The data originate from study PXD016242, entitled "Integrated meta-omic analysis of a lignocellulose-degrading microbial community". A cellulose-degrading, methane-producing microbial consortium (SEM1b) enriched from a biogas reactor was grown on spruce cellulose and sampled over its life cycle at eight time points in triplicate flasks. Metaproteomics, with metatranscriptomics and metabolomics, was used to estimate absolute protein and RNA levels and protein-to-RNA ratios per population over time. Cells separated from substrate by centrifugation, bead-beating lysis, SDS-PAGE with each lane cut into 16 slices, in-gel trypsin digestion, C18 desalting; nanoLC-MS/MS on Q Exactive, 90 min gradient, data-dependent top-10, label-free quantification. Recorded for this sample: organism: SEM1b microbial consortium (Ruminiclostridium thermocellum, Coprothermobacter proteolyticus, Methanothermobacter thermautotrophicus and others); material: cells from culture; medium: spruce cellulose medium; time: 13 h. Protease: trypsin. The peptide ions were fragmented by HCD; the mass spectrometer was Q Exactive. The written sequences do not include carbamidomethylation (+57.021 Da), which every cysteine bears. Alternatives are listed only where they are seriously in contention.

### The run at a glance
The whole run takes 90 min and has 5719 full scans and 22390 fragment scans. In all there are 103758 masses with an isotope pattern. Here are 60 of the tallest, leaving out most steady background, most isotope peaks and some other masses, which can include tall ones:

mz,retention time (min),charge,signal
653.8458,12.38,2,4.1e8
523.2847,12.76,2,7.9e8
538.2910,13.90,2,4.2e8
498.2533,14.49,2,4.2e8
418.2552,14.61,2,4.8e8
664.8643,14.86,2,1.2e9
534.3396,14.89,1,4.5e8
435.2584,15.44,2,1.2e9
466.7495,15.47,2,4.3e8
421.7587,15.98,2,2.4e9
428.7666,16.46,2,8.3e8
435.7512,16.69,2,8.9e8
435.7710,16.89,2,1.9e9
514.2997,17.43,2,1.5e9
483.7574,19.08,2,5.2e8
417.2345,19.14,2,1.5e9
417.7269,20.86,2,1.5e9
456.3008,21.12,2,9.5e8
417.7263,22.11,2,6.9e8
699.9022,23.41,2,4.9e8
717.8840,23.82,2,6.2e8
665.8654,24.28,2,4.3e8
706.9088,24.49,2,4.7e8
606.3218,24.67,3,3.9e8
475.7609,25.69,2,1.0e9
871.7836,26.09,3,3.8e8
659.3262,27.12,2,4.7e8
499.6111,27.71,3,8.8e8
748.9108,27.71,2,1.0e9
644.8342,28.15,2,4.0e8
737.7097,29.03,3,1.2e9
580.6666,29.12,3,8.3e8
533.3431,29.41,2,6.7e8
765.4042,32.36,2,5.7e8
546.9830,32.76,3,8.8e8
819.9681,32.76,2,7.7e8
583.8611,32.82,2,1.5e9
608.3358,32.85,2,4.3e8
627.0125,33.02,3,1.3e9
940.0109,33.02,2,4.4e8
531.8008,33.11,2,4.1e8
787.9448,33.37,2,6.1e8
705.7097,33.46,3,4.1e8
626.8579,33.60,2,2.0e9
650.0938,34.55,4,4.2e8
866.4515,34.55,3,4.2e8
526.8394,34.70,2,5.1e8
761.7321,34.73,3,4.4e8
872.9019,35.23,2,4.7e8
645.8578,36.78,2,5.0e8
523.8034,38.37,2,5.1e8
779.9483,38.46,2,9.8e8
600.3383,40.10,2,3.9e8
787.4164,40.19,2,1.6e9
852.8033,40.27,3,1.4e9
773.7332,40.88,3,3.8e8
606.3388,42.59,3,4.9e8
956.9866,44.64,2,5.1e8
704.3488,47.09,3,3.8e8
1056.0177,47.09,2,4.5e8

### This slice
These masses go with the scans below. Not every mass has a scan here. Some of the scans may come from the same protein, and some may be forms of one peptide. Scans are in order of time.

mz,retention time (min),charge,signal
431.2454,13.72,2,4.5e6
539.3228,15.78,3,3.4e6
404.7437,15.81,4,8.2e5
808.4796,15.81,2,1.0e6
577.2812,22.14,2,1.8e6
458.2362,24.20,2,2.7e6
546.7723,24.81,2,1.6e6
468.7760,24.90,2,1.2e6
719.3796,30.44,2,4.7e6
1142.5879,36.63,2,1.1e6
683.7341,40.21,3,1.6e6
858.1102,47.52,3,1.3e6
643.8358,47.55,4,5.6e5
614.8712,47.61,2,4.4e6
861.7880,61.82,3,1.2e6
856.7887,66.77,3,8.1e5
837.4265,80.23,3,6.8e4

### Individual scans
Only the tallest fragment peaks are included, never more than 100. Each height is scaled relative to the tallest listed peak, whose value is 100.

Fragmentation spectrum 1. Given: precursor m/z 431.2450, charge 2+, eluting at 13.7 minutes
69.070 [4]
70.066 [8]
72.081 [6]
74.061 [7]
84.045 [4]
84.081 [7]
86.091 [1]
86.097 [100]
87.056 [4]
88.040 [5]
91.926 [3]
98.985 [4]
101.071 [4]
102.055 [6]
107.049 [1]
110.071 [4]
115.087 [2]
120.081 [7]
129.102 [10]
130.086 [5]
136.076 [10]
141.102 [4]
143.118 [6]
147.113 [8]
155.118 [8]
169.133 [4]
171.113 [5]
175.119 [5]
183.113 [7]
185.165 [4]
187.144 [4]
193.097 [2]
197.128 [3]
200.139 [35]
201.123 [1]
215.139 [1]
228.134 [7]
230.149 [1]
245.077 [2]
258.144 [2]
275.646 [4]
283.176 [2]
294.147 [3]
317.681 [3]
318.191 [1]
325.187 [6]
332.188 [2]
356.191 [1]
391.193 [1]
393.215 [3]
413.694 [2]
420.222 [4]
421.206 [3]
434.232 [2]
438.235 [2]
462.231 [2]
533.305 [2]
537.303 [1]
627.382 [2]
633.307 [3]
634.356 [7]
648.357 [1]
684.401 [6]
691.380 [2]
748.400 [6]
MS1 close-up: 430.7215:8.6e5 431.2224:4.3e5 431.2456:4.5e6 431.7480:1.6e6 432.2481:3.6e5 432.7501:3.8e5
Peak labels: none
Best hit: none found

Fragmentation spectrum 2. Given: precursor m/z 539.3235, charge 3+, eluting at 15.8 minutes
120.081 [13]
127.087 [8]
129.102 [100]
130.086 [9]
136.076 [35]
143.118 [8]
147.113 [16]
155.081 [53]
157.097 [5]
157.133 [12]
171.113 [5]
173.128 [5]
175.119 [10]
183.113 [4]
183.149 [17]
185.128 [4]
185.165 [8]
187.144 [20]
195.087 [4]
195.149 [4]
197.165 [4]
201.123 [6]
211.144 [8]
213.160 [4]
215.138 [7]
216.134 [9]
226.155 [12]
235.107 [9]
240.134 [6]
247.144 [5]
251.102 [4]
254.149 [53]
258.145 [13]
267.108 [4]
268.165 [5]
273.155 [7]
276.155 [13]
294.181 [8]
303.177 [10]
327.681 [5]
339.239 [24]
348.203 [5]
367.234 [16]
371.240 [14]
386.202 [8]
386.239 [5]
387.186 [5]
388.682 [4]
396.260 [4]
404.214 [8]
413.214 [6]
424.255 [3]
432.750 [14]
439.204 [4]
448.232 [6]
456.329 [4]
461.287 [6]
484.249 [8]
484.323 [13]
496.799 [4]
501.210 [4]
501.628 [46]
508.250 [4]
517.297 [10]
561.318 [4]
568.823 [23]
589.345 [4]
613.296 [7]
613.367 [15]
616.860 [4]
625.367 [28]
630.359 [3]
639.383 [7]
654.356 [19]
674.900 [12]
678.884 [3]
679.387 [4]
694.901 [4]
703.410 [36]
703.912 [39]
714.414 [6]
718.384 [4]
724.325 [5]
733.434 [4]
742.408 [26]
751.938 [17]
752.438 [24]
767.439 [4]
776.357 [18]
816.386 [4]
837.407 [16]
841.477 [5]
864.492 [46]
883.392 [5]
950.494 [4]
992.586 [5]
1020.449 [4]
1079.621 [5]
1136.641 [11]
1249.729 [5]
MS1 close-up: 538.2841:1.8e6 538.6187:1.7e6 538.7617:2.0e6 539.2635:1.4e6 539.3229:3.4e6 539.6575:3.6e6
Peak labels: 147.113 [y1 +K]; 276.155 [y2 +E]; 404.214 [y3 +Q]; 517.297 [y4 +L]; 654.356 [y5 +H]; 327.681 [y5++]; 767.439 [y6 +I]; 864.492 [y7 +P]; 432.750 [y7++]; 992.586 [y8 +K]; 496.799 [y8++]; 1079.621 [y9 +S]; 1136.641 [y10 +G]; 568.823 [y10++]; 1249.729 [y11 +I]; 625.367 [y11++]; 674.900 [y12++ +V]; 703.410 [y13++ +G]; 751.938 [y14++ +P]; 501.628 [y14+++]; 211.144 [b2 +IP]; 268.165 [b3 +G]; 367.234 [b4 +V]; 129.102 [y1-H2O]; 130.086 [y1-NH3]; 258.145 [y2-H2O]; 386.202 [y3-H2O]; 387.186 [y3-NH3]; 694.901 [y13-NH3++]; 183.149 [a2]; 339.239 [a4]; 254.149 [int PGV]; 273.155 [int GSK]; 348.203 [int PIH]; 386.239 [int IGSK]; 424.255 [int PGVIG]; 461.287 [int PIHL]; 508.250 [int HLQE]; 589.345 [int PIHLQ]; 718.384 [int PIHLQE]; 703.912 [y13++ M+1]; 752.438 [y14++ M+1]
Best hit: IPGVIGSKPIHLQEK - 99%

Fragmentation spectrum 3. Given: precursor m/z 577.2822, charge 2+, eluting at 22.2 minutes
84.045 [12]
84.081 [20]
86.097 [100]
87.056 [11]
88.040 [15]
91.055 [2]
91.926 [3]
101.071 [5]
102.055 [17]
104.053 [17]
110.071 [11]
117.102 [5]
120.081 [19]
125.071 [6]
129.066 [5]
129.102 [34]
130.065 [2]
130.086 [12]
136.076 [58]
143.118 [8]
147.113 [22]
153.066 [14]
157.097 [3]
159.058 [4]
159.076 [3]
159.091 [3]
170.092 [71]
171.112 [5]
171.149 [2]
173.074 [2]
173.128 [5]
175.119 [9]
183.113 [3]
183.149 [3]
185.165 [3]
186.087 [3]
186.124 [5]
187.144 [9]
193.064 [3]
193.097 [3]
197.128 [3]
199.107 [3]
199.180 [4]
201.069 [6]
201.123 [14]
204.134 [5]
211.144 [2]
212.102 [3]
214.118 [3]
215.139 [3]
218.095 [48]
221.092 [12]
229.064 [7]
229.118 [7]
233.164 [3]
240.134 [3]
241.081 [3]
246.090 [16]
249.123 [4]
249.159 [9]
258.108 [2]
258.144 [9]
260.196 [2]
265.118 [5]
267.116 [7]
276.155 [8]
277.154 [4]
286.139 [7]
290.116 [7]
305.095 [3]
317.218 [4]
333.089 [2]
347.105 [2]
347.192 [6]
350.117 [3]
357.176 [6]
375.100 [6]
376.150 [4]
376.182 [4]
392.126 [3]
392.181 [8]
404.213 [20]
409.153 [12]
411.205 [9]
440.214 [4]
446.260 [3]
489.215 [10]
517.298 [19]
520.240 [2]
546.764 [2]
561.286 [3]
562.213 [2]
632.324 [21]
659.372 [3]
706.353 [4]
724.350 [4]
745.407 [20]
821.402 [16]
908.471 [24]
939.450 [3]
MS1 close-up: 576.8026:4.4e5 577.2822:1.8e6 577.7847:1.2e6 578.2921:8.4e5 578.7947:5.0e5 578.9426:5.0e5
Peak labels: 147.113 [y1 +K]; 276.155 [y2 +E]; 347.192 [y3 +A]; 404.213 [y4 +G]; 517.298 [y5 +I]; 632.324 [y6 +D]; 745.407 [y7 +I]; 908.471 [y8 +Y]; 246.090 [b2 +NM]; 409.153 [b3 +Y]; 129.102 [y1-H2O]; 130.086 [y1-NH3]; 258.144 [y2-H2O]; 229.064 [b2-NH3]; 392.126 [b3-NH3]; 87.056 [a1]; 218.095 [a2]; 101.071 [int GA-CO]; 129.066 [int GA]; 143.118 [int IG-CO]; 171.112 [int IG]; 201.123 [int ID-CO]; 229.118 [int ID]; 249.159 [int YI-CO]; 258.108 [int GAE]; 277.154 [int YI]; 286.139 [int DIG]; 357.176 [int DIGA]; 392.181 [int YID]; 84.045 [E-H2O immonium]; 84.081 [K-NH3 immonium]; 86.097 [L/I immonium]; 88.040 [D immonium]; 102.055 [E immonium]; 104.053 [M immonium]; 136.076 [Y immonium]
Best hit: NMYIDIGAEK - 99%
Probably co-isolated: YGLPYDEGIK (2+), giving 221.092 [b2]; 260.196 [y2]; 317.218 [y3]; 446.260 [y4]; 561.286 [y5]; 724.350 [y6]; 821.402 [y7]

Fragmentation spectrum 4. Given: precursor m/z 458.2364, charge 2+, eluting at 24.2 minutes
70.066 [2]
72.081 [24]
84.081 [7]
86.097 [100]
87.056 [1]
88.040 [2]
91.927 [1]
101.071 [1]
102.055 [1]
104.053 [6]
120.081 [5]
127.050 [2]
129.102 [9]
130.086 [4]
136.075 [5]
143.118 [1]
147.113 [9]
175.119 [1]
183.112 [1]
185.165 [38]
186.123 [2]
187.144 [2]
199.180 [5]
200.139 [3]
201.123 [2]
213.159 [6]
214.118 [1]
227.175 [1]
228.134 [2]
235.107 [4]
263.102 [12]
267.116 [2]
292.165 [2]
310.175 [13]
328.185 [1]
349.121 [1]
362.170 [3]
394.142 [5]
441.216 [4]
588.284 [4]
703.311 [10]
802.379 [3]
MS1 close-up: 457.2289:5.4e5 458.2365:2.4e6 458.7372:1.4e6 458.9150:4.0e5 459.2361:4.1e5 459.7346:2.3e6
Peak labels: 147.113 [y1 +K]; 310.175 [y2 +Y]; 441.216 [y3 +M]; 588.284 [y4 +F]; 703.311 [y5 +D]; 802.379 [y6 +V]; 213.159 [b2 +LV]; 328.185 [b3 +D]; 129.102 [y1-H2O]; 130.086 [y1-NH3]; 292.165 [y2-H2O]; 185.165 [a2]; 235.107 [int DF-CO]; 263.102 [int DF]; 362.170 [int VDF]; 394.142 [int DFM]; 72.081 [V immonium]; 84.081 [K-NH3 immonium]; 86.097 [L/I immonium]; 88.040 [D immonium]; 104.053 [M immonium]; 120.081 [F immonium]; 136.075 [Y immonium]
Best hit: LVDFMYK - 99%

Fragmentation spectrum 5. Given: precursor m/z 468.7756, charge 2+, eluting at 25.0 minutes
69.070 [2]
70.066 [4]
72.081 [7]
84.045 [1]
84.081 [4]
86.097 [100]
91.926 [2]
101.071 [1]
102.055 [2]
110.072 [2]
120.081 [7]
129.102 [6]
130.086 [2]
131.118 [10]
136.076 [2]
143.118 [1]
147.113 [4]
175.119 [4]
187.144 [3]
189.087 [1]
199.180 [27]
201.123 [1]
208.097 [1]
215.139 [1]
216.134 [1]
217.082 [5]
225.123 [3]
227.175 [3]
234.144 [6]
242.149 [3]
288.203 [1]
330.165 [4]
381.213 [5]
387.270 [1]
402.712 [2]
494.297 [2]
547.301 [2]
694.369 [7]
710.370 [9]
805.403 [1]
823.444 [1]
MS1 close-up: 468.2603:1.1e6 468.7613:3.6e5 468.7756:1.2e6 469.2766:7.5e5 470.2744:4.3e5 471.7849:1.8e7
Peak labels: 147.113 [y1 +K]; 234.144 [y2 +S]; 381.213 [y3 +F]; 494.297 [y4 +L]; 201.123 [b2 +SI]; 330.165 [b3 +E]; 129.102 [y1-H2O]; 130.086 [y1-NH3]; 216.134 [y2-H2O]; 199.180 [int LL-CO]; 227.175 [int LL]; 84.045 [E-H2O immonium]; 84.081 [K-NH3 immonium]; 86.097 [L/I immonium]; 102.055 [E immonium]; 120.081 [F immonium]
Best hit: SIELLFSK - 99%

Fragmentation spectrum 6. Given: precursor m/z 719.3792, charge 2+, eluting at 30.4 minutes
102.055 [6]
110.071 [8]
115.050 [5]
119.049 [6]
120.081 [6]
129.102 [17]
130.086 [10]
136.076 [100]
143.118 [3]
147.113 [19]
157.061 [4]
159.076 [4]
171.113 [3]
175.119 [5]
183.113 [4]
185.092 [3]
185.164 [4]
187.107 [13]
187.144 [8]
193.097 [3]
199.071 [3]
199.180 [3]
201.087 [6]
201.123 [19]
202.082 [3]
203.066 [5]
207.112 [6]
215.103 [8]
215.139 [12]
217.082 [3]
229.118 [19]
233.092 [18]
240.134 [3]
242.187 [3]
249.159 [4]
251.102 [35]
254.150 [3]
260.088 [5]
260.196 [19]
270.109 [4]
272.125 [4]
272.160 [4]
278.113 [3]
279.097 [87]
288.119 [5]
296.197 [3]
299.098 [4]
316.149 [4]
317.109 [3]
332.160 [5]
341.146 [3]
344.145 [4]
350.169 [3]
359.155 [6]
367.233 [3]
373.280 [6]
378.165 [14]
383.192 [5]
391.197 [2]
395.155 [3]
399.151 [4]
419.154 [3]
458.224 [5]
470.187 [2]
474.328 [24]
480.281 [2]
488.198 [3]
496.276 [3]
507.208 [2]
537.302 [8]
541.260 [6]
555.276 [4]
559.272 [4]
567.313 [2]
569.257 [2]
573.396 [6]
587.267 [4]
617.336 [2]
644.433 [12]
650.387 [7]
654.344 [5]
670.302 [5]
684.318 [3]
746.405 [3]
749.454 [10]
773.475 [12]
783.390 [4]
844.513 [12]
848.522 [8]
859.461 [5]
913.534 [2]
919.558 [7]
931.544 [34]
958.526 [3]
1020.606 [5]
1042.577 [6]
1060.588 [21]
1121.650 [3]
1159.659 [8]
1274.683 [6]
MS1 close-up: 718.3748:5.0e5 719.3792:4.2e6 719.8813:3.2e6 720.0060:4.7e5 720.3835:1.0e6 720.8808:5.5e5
Peak labels: 147.113 [y1 +K]; 260.196 [y2 +L]; 373.280 [y3 +I]; 474.328 [y4 +T]; 573.396 [y5 +V]; 644.433 [y6 +A]; 773.475 [y7 +E]; 844.513 [y8 +A]; 931.544 [y9 +S]; 1060.588 [y10 +E]; 1159.659 [y11 +V]; 1274.683 [y12 +D]; 279.097 [b2 +YD]; 378.165 [b3 +V]; 507.208 [b4 +E]; 129.102 [y1-H2O]; 130.086 [y1-NH3]; 242.187 [y2-H2O]; 913.534 [y9-H2O]; 1042.577 [y10-H2O]; 251.102 [a2]; 350.169 [a3]; 143.118 [int AV-CO]; 159.076 [int SA]; 171.113 [int AV]; 183.113 [int VT-H2O]; 187.107 [int DV-CO]; 187.144 [int TI-CO]; 199.071 [int ES-H2O]; 201.087 [int AE]; 201.123 [int VT]; 215.103 [int DV]; 215.139 [int TI]; 217.082 [int ES]; 229.118 [int VE]; 254.150 [int AVT-H2O]; 270.109 [int ESA-H2O]; 272.125 [int AEA]; 272.160 [int AVT]; 288.119 [int ESA]; 316.149 [int VES]; 344.145 [int DVE]; 359.155 [int SAEA]; 102.055 [E immonium]; 136.076 [Y immonium]
Best hit: YDVESAEAVTILK - 99%

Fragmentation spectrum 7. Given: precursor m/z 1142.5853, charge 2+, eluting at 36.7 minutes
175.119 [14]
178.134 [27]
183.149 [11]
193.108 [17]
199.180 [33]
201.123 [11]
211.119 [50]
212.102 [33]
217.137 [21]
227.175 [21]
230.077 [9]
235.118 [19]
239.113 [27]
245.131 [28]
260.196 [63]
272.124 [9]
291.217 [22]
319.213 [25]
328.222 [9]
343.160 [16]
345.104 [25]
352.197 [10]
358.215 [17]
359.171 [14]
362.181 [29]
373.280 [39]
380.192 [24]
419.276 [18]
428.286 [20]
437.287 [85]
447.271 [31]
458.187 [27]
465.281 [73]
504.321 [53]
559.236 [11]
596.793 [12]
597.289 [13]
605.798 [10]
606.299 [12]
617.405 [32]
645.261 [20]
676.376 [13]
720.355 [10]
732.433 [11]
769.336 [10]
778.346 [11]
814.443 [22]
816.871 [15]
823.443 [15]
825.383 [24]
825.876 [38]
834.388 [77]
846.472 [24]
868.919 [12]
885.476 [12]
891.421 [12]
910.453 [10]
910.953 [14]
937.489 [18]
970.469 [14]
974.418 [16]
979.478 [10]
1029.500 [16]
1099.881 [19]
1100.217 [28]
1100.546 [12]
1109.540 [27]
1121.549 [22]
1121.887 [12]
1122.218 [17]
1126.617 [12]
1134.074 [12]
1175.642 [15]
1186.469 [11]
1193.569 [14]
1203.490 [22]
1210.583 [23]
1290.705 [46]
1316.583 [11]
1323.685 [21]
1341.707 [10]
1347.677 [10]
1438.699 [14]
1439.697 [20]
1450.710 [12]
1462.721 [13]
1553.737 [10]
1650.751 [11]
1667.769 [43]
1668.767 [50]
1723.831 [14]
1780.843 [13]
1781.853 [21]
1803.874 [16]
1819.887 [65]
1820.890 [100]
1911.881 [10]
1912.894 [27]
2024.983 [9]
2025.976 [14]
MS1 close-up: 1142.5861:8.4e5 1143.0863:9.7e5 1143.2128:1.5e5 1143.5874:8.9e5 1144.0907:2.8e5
Peak labels: none
Best hit: no confident match

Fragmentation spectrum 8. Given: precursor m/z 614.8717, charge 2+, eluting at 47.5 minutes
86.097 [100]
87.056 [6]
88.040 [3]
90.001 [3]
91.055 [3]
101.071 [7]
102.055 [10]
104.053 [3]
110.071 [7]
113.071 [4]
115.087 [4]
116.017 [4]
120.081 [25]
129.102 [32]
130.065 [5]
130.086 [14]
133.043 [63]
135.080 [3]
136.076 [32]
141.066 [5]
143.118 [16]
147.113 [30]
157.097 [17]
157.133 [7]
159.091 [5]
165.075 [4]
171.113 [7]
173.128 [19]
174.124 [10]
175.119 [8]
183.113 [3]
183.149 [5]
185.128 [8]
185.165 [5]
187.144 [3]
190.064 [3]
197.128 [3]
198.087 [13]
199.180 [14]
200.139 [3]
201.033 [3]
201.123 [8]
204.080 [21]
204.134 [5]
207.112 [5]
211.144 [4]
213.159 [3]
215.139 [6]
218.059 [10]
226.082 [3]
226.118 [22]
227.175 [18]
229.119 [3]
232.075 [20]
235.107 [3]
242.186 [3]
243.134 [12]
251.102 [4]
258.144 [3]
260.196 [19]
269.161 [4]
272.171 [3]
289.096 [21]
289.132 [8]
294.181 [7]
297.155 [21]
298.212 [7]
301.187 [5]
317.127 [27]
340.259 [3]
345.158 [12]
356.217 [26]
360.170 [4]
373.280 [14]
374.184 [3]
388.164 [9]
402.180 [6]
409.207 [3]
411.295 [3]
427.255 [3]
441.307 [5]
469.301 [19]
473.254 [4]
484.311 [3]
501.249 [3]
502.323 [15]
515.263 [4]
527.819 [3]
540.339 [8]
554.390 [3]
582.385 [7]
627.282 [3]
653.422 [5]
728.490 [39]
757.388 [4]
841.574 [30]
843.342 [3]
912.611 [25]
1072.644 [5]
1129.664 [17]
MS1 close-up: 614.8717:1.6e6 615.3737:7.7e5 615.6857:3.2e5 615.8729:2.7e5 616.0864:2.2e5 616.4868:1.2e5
Peak labels: 147.113 [y1 +K]; 260.196 [y2 +L]; 373.280 [y3 +I]; 502.323 [y4 +E]; 728.490 [y6 +LL]; 841.574 [y7 +I]; 912.611 [y8 +A]; 1072.644 [y9 +C]; 1129.664 [y10 +G]; 157.097 [b2 +VG]; 317.127 [b3 +C]; 388.164 [b4 +A]; 501.249 [b5 +I]; 130.086 [y1-NH3]; 242.186 [y2-H2O]; 484.311 [y4-H2O]; 527.819 [y9-H2O++]; 129.102 [a2]; 289.132 [a3]; 360.170 [a4]; 473.254 [a5]; 289.096 [int GCA]; 298.212 [int AIL]; 340.259 [int ILL]; 345.158 [int CAI]; 356.217 [int LLE]; 402.180 [int GCAI]; 411.295 [int AILL]; 469.301 [int ILLE]; 86.097 [L/I immonium]; 102.055 [E immonium]; 133.043 [C(cam) immonium]
Best hit: VGCAILLEILK - 99%

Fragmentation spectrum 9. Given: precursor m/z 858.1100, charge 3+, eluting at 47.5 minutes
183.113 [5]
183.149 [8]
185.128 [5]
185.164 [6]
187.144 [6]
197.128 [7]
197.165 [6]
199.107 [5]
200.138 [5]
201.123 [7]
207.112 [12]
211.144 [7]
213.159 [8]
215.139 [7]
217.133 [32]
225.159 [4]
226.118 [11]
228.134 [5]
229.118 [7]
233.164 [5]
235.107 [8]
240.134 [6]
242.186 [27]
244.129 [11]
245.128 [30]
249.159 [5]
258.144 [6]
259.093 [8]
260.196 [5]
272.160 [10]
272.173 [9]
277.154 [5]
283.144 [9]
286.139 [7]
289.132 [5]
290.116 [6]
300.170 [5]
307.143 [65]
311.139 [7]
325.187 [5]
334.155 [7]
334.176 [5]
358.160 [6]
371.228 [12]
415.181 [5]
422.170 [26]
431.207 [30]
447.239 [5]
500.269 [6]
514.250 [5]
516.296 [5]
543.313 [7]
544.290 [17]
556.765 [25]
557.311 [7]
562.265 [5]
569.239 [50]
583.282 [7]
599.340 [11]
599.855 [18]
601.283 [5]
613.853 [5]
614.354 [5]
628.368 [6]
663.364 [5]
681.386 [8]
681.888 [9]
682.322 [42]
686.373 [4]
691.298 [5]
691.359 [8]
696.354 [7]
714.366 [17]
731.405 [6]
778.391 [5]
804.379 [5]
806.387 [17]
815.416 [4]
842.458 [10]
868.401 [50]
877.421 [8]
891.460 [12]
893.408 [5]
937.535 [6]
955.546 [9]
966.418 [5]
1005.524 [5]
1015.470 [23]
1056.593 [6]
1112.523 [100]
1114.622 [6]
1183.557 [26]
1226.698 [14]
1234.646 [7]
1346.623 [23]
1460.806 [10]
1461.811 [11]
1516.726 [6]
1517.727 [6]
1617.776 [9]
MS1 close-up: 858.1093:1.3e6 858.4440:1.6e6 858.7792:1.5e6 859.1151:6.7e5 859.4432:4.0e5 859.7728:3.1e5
Peak labels: 307.143 [y2 +CK]; 422.170 [y3 +D]; 569.239 [y4 +F]; 682.322 [y5 +L]; 868.401 [y6 +W]; 1015.470 [y7 +F]; 1112.523 [y8 +P]; 556.765 [y8++]; 1183.557 [y9 +A]; 1346.623 [y10 +Y]; 1516.726 [y12 +GI]; 1617.776 [y13 +T]; 242.186 [b2 +LK]; 371.228 [b3 +E]; 500.269 [b4 +E]; 599.340 [b5 +V]; 300.170 [b5++]; 714.366 [b6 +D]; 842.458 [b7 +K]; 955.546 [b8 +I]; 1056.593 [b9 +T]; 557.311 [b10++ +G]; 1226.698 [b11 +I]; 613.853 [b11++]; 1460.806 [b13 +YA]; 289.132 [y2-H2O]; 290.116 [y2-NH3]; 583.282 [y9-H2O++]; 225.159 [b2-NH3]; 696.354 [b6-H2O]; 937.535 [b8-H2O]; 686.373 [b12-H2O++]; 187.144 [int IT-CO]; 197.128 [int IT-H2O]; 201.123 [int EV-CO]; 207.112 [int YA-CO]; 215.139 [int IT]; 217.133 [int PF-CO]; 229.118 [int EV]; 235.107 [int YA]; 240.134 [int KE-H2O]; 244.129 [int DK]; 245.128 [int PF]; 249.159 [int IY-CO]; 258.144 [int KE]; 259.093 [int EE]; 272.160 [int ITG]; 277.154 [int IY]; 334.155 [int FW]; 334.176 [int GIY]; 358.160 [int EEV]; 431.207 [int PFW]; 447.239 [int FWL]; 544.290 [int PFWL]; 562.265 [int WLFD]; 691.359 [int PFWLF]; 806.387 [int PFWLFD]; 614.354 [b11++ M+1]; 1461.811 [b13 M+1]; 1517.727 [y12 M+1]
Best hit: LKEEVDKITGIYAPFWLFDCK - 99%

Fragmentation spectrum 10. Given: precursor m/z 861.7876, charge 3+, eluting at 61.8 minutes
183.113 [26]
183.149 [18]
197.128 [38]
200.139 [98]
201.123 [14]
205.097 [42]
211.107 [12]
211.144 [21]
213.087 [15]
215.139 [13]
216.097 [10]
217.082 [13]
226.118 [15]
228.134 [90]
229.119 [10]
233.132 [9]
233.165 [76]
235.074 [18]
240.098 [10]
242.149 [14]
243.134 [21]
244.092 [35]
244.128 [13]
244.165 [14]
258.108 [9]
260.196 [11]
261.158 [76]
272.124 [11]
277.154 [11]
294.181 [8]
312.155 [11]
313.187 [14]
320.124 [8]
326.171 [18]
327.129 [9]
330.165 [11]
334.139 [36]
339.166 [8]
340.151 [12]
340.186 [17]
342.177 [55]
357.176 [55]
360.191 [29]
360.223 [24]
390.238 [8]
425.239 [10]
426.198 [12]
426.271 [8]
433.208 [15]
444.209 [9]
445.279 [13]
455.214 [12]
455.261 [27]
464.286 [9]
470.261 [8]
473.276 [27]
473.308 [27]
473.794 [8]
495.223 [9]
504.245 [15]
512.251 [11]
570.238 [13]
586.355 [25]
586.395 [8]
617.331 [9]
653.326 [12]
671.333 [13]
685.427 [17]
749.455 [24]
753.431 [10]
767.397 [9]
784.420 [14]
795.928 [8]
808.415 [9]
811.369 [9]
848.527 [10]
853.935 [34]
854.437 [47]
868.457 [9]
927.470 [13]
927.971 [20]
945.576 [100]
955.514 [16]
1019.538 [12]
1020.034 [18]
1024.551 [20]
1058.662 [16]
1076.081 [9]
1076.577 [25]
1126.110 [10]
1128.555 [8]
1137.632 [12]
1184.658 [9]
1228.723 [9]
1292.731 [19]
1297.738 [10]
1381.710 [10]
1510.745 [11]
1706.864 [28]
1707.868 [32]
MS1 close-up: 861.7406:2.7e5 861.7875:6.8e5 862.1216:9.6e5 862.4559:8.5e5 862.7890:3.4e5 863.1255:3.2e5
Peak labels: 261.158 [y2 +NK]; 360.223 [y3 +V]; 473.308 [y4 +L]; 586.395 [y5 +L]; 749.455 [y6 +Y]; 848.527 [y7 +V]; 945.576 [y8 +P]; 1058.662 [y9 +L]; 1292.731 [y11 +SM(ox)]; 228.134 [b2 +NI]; 342.177 [b3 +N]; 455.261 [b4 +I]; 671.333 [b6 +SE]; 784.420 [b7 +I]; 1128.555 [b10 +EQS]; 244.128 [y2-NH3]; 1228.723 [y11-CH4SO]; 211.107 [b2-NH3]; 653.326 [b6-H2O]; 767.397 [b7-NH3]; 200.139 [a2]; 312.155 [int ISE-H2O]; 330.165 [int ISE]; 360.191 [int PVY]; 390.238 [int YLL]; 444.209 [int NISE]; 473.276 [int LPVY]; 685.427 [int PVYLLV]
Best hit: NINISEIEQSYSM(ox)LPVYLLVNK - 99%

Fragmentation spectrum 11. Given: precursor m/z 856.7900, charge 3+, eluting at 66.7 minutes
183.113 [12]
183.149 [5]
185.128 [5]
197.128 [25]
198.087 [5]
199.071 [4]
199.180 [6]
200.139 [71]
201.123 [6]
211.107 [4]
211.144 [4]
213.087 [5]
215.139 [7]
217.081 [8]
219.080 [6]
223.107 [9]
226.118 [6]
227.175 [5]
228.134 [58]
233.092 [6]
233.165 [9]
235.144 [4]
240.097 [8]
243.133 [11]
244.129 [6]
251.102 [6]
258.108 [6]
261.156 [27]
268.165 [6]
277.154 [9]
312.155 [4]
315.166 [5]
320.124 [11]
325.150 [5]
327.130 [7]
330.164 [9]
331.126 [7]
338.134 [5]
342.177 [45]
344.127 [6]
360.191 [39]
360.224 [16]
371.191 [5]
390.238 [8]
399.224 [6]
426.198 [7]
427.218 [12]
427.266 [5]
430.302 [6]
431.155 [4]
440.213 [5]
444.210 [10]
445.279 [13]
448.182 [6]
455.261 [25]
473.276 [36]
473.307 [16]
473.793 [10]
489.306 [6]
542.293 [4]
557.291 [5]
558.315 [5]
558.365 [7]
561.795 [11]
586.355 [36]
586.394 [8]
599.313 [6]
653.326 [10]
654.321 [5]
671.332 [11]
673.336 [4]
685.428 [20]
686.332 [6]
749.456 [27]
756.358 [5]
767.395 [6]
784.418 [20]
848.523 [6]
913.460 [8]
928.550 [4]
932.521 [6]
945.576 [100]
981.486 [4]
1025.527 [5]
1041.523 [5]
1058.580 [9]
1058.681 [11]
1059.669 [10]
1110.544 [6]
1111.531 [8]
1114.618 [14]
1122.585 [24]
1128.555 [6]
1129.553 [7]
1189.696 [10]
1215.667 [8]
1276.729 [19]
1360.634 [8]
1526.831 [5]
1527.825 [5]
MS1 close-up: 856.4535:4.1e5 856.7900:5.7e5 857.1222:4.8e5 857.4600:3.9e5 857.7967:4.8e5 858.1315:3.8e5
Peak labels: 261.156 [y2 +NK]; 360.224 [y3 +V]; 473.307 [y4 +L]; 586.394 [y5 +L]; 749.456 [y6 +Y]; 848.523 [y7 +V]; 945.576 [y8 +P]; 1189.696 [y10 +ML]; 1276.729 [y11 +S]; 1526.831 [y13 +SY]; 228.134 [b2 +NI]; 342.177 [b3 +N]; 455.261 [b4 +I]; 542.293 [b5 +S]; 671.332 [b6 +E]; 784.418 [b7 +I]; 913.460 [b8 +E]; 1041.523 [b9 +Q]; 1128.555 [b10 +S]; 244.129 [y2-NH3]; 928.550 [y8-NH3]; 211.107 [b2-NH3]; 325.150 [b3-NH3]; 653.326 [b6-H2O]; 767.395 [b7-NH3]; 1110.544 [b10-H2O]; 1111.531 [b10-NH3]; 1360.634 [b12-H2O]; 200.139 [a2]; 427.266 [a4]; 183.113 [int IS-H2O]; 183.149 [int LP-CO]; 197.128 [int PV]; 199.071 [int SE-H2O]; 199.180 [int LL-CO]; 201.123 [int IS]; 211.144 [int LP]; 215.139 [int EI-CO]; 217.081 [int SE]; 219.080 [int SM]; 223.107 [int SY-CO]; 227.175 [int LL]; 233.092 [int SY-H2O]; 240.097 [int EQ-H2O]; 243.133 [int EI]; 251.102 [int SY]; 258.108 [int EQ]; 277.154 [int YL]; 312.155 [int ISE-H2O]; 315.166 [int NIS]; 320.124 [int SYS-H2O]; 330.164 [int ISE]; 338.134 [int SYS]; 360.191 [int PVY]; 371.191 [int IEQ]; 390.238 [int YLL]; 444.210 [int NISE]; 473.276 [int LPVY]; 489.306 [int VYLL]; 586.355 [int PVYLL]; 685.428 [int PVYLLV]; 1129.553 [b10 M+1]; 1527.825 [y13 M+1]
Best hit: NINISEIEQSYSMLPVYLLVNK selected as M+1 - 99%

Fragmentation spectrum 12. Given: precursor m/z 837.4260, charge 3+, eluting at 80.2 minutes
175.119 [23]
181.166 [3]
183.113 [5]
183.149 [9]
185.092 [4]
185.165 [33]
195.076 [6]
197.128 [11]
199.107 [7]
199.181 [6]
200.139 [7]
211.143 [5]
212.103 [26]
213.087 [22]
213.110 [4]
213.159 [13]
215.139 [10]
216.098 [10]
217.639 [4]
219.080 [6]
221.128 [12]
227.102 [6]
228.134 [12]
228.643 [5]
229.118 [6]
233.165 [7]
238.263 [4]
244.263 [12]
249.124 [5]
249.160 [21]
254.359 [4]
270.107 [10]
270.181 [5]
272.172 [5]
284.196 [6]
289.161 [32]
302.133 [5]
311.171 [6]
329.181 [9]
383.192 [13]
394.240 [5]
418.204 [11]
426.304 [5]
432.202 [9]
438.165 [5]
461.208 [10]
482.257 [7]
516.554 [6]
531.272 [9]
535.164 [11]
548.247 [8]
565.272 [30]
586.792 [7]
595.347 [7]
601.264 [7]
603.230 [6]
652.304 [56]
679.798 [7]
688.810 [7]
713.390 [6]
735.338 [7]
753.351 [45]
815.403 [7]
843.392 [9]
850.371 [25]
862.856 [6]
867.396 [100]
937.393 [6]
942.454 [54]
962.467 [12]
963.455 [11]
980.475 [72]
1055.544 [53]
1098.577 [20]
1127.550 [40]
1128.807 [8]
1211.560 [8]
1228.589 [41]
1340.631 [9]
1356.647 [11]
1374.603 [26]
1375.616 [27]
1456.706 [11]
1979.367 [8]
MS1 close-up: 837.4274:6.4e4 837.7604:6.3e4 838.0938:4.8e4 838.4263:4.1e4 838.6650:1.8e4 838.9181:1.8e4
Peak labels: 175.119 [y1 +R]; 289.161 [y3 +GG]; 418.204 [y4 +E]; 565.272 [y5 +F]; 652.304 [y6 +S]; 753.351 [y7 +T]; 867.396 [y8 +N]; 980.475 [y9 +L]; 1127.550 [y10 +F]; 1228.589 [y11 +T]; 1356.647 [y12 +Q]; 213.159 [b2 +VL]; 270.181 [b3 +G]; 482.257 [b5 +PD]; 595.347 [b6 +L]; 942.454 [b9 +AM(ox)E]; 1055.544 [b10 +I]; 548.247 [y5-NH3]; 735.338 [y7-H2O]; 850.371 [y8-NH3]; 962.467 [y9-H2O]; 963.455 [y9-NH3]; 1211.560 [y11-NH3]; 185.165 [a2]; 185.092 [int PD-CO]; 200.139 [int VQ-CO]; 213.087 [int PD]; 216.098 [int NT]; 219.080 [int AM(ox)]; 221.128 [int TF-CO]; 228.134 [int VQ]; 229.118 [int DL]; 249.124 [int TF]; 270.107 [int GPD]; 311.171 [int VQT-H2O]; 329.181 [int VQT]; 383.192 [int LGPD]; 461.208 [int LAM(ox)E]
Best hit: VLGPDLAM(ox)EIVQTFLNTSFEGGR - 99%

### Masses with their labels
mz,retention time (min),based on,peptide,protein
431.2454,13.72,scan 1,unassigned,-
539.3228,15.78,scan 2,IPGVIGSKPIHLQEK,Cellulase (A3DD14)
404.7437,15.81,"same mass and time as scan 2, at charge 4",IPGVIGSKPIHLQEK,Cellulase (A3DD14)
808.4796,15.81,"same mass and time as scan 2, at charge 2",IPGVIGSKPIHLQEK,Cellulase (A3DD14)
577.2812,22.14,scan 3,NMYIDIGAEK,Cellulase (A3DD14)
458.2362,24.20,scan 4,LVDFMYK,Cellulase (A3DD14)
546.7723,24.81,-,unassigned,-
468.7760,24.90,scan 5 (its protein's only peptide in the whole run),SIELLFSK,NrS-1 polymerase-like HBD domain-containing protein (A3DFZ1) (rests on one peptide)
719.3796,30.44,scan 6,YDVESAEAVTILK,DNA helicase PriA (A3DCF9)
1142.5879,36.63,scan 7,unassigned,-
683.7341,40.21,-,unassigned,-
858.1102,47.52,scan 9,LKEEVDKITGIYAPFWLFDCK,DNA helicase PriA (A3DCF9)
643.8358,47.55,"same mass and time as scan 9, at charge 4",LKEEVDKITGIYAPFWLFDCK,DNA helicase PriA (A3DCF9)
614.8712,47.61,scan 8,VGCAILLEILK,Cellulase (A3DD14)
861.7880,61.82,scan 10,NINISEIEQSYSM(ox)LPVYLLVNK,DNA helicase PriA (A3DCF9)
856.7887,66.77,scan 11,NINISEIEQSYSMLPVYLLVNK selected as M+1,DNA helicase PriA (A3DCF9)
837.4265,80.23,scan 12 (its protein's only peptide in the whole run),VLGPDLAM(ox)EIVQTFLNTSFEGGR,rpiB (rests on one peptide)

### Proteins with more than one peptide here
- Scans 2, 3, 4 and 8: 4 peptides of Cellulase (Cthe_0608, A3DD14, Acetivibrio thermocellus). These scans cover residues 101-115, 126-135, 172-182 and 258-264 of its 349 residues.
- Scans 6, 9, 10 and 11: 3 peptides of DNA helicase PriA (Cthe_0400, A3DCF9, Acetivibrio thermocellus). These scans cover residues 130-150, 231-243 and 270-291 of its 342 residues.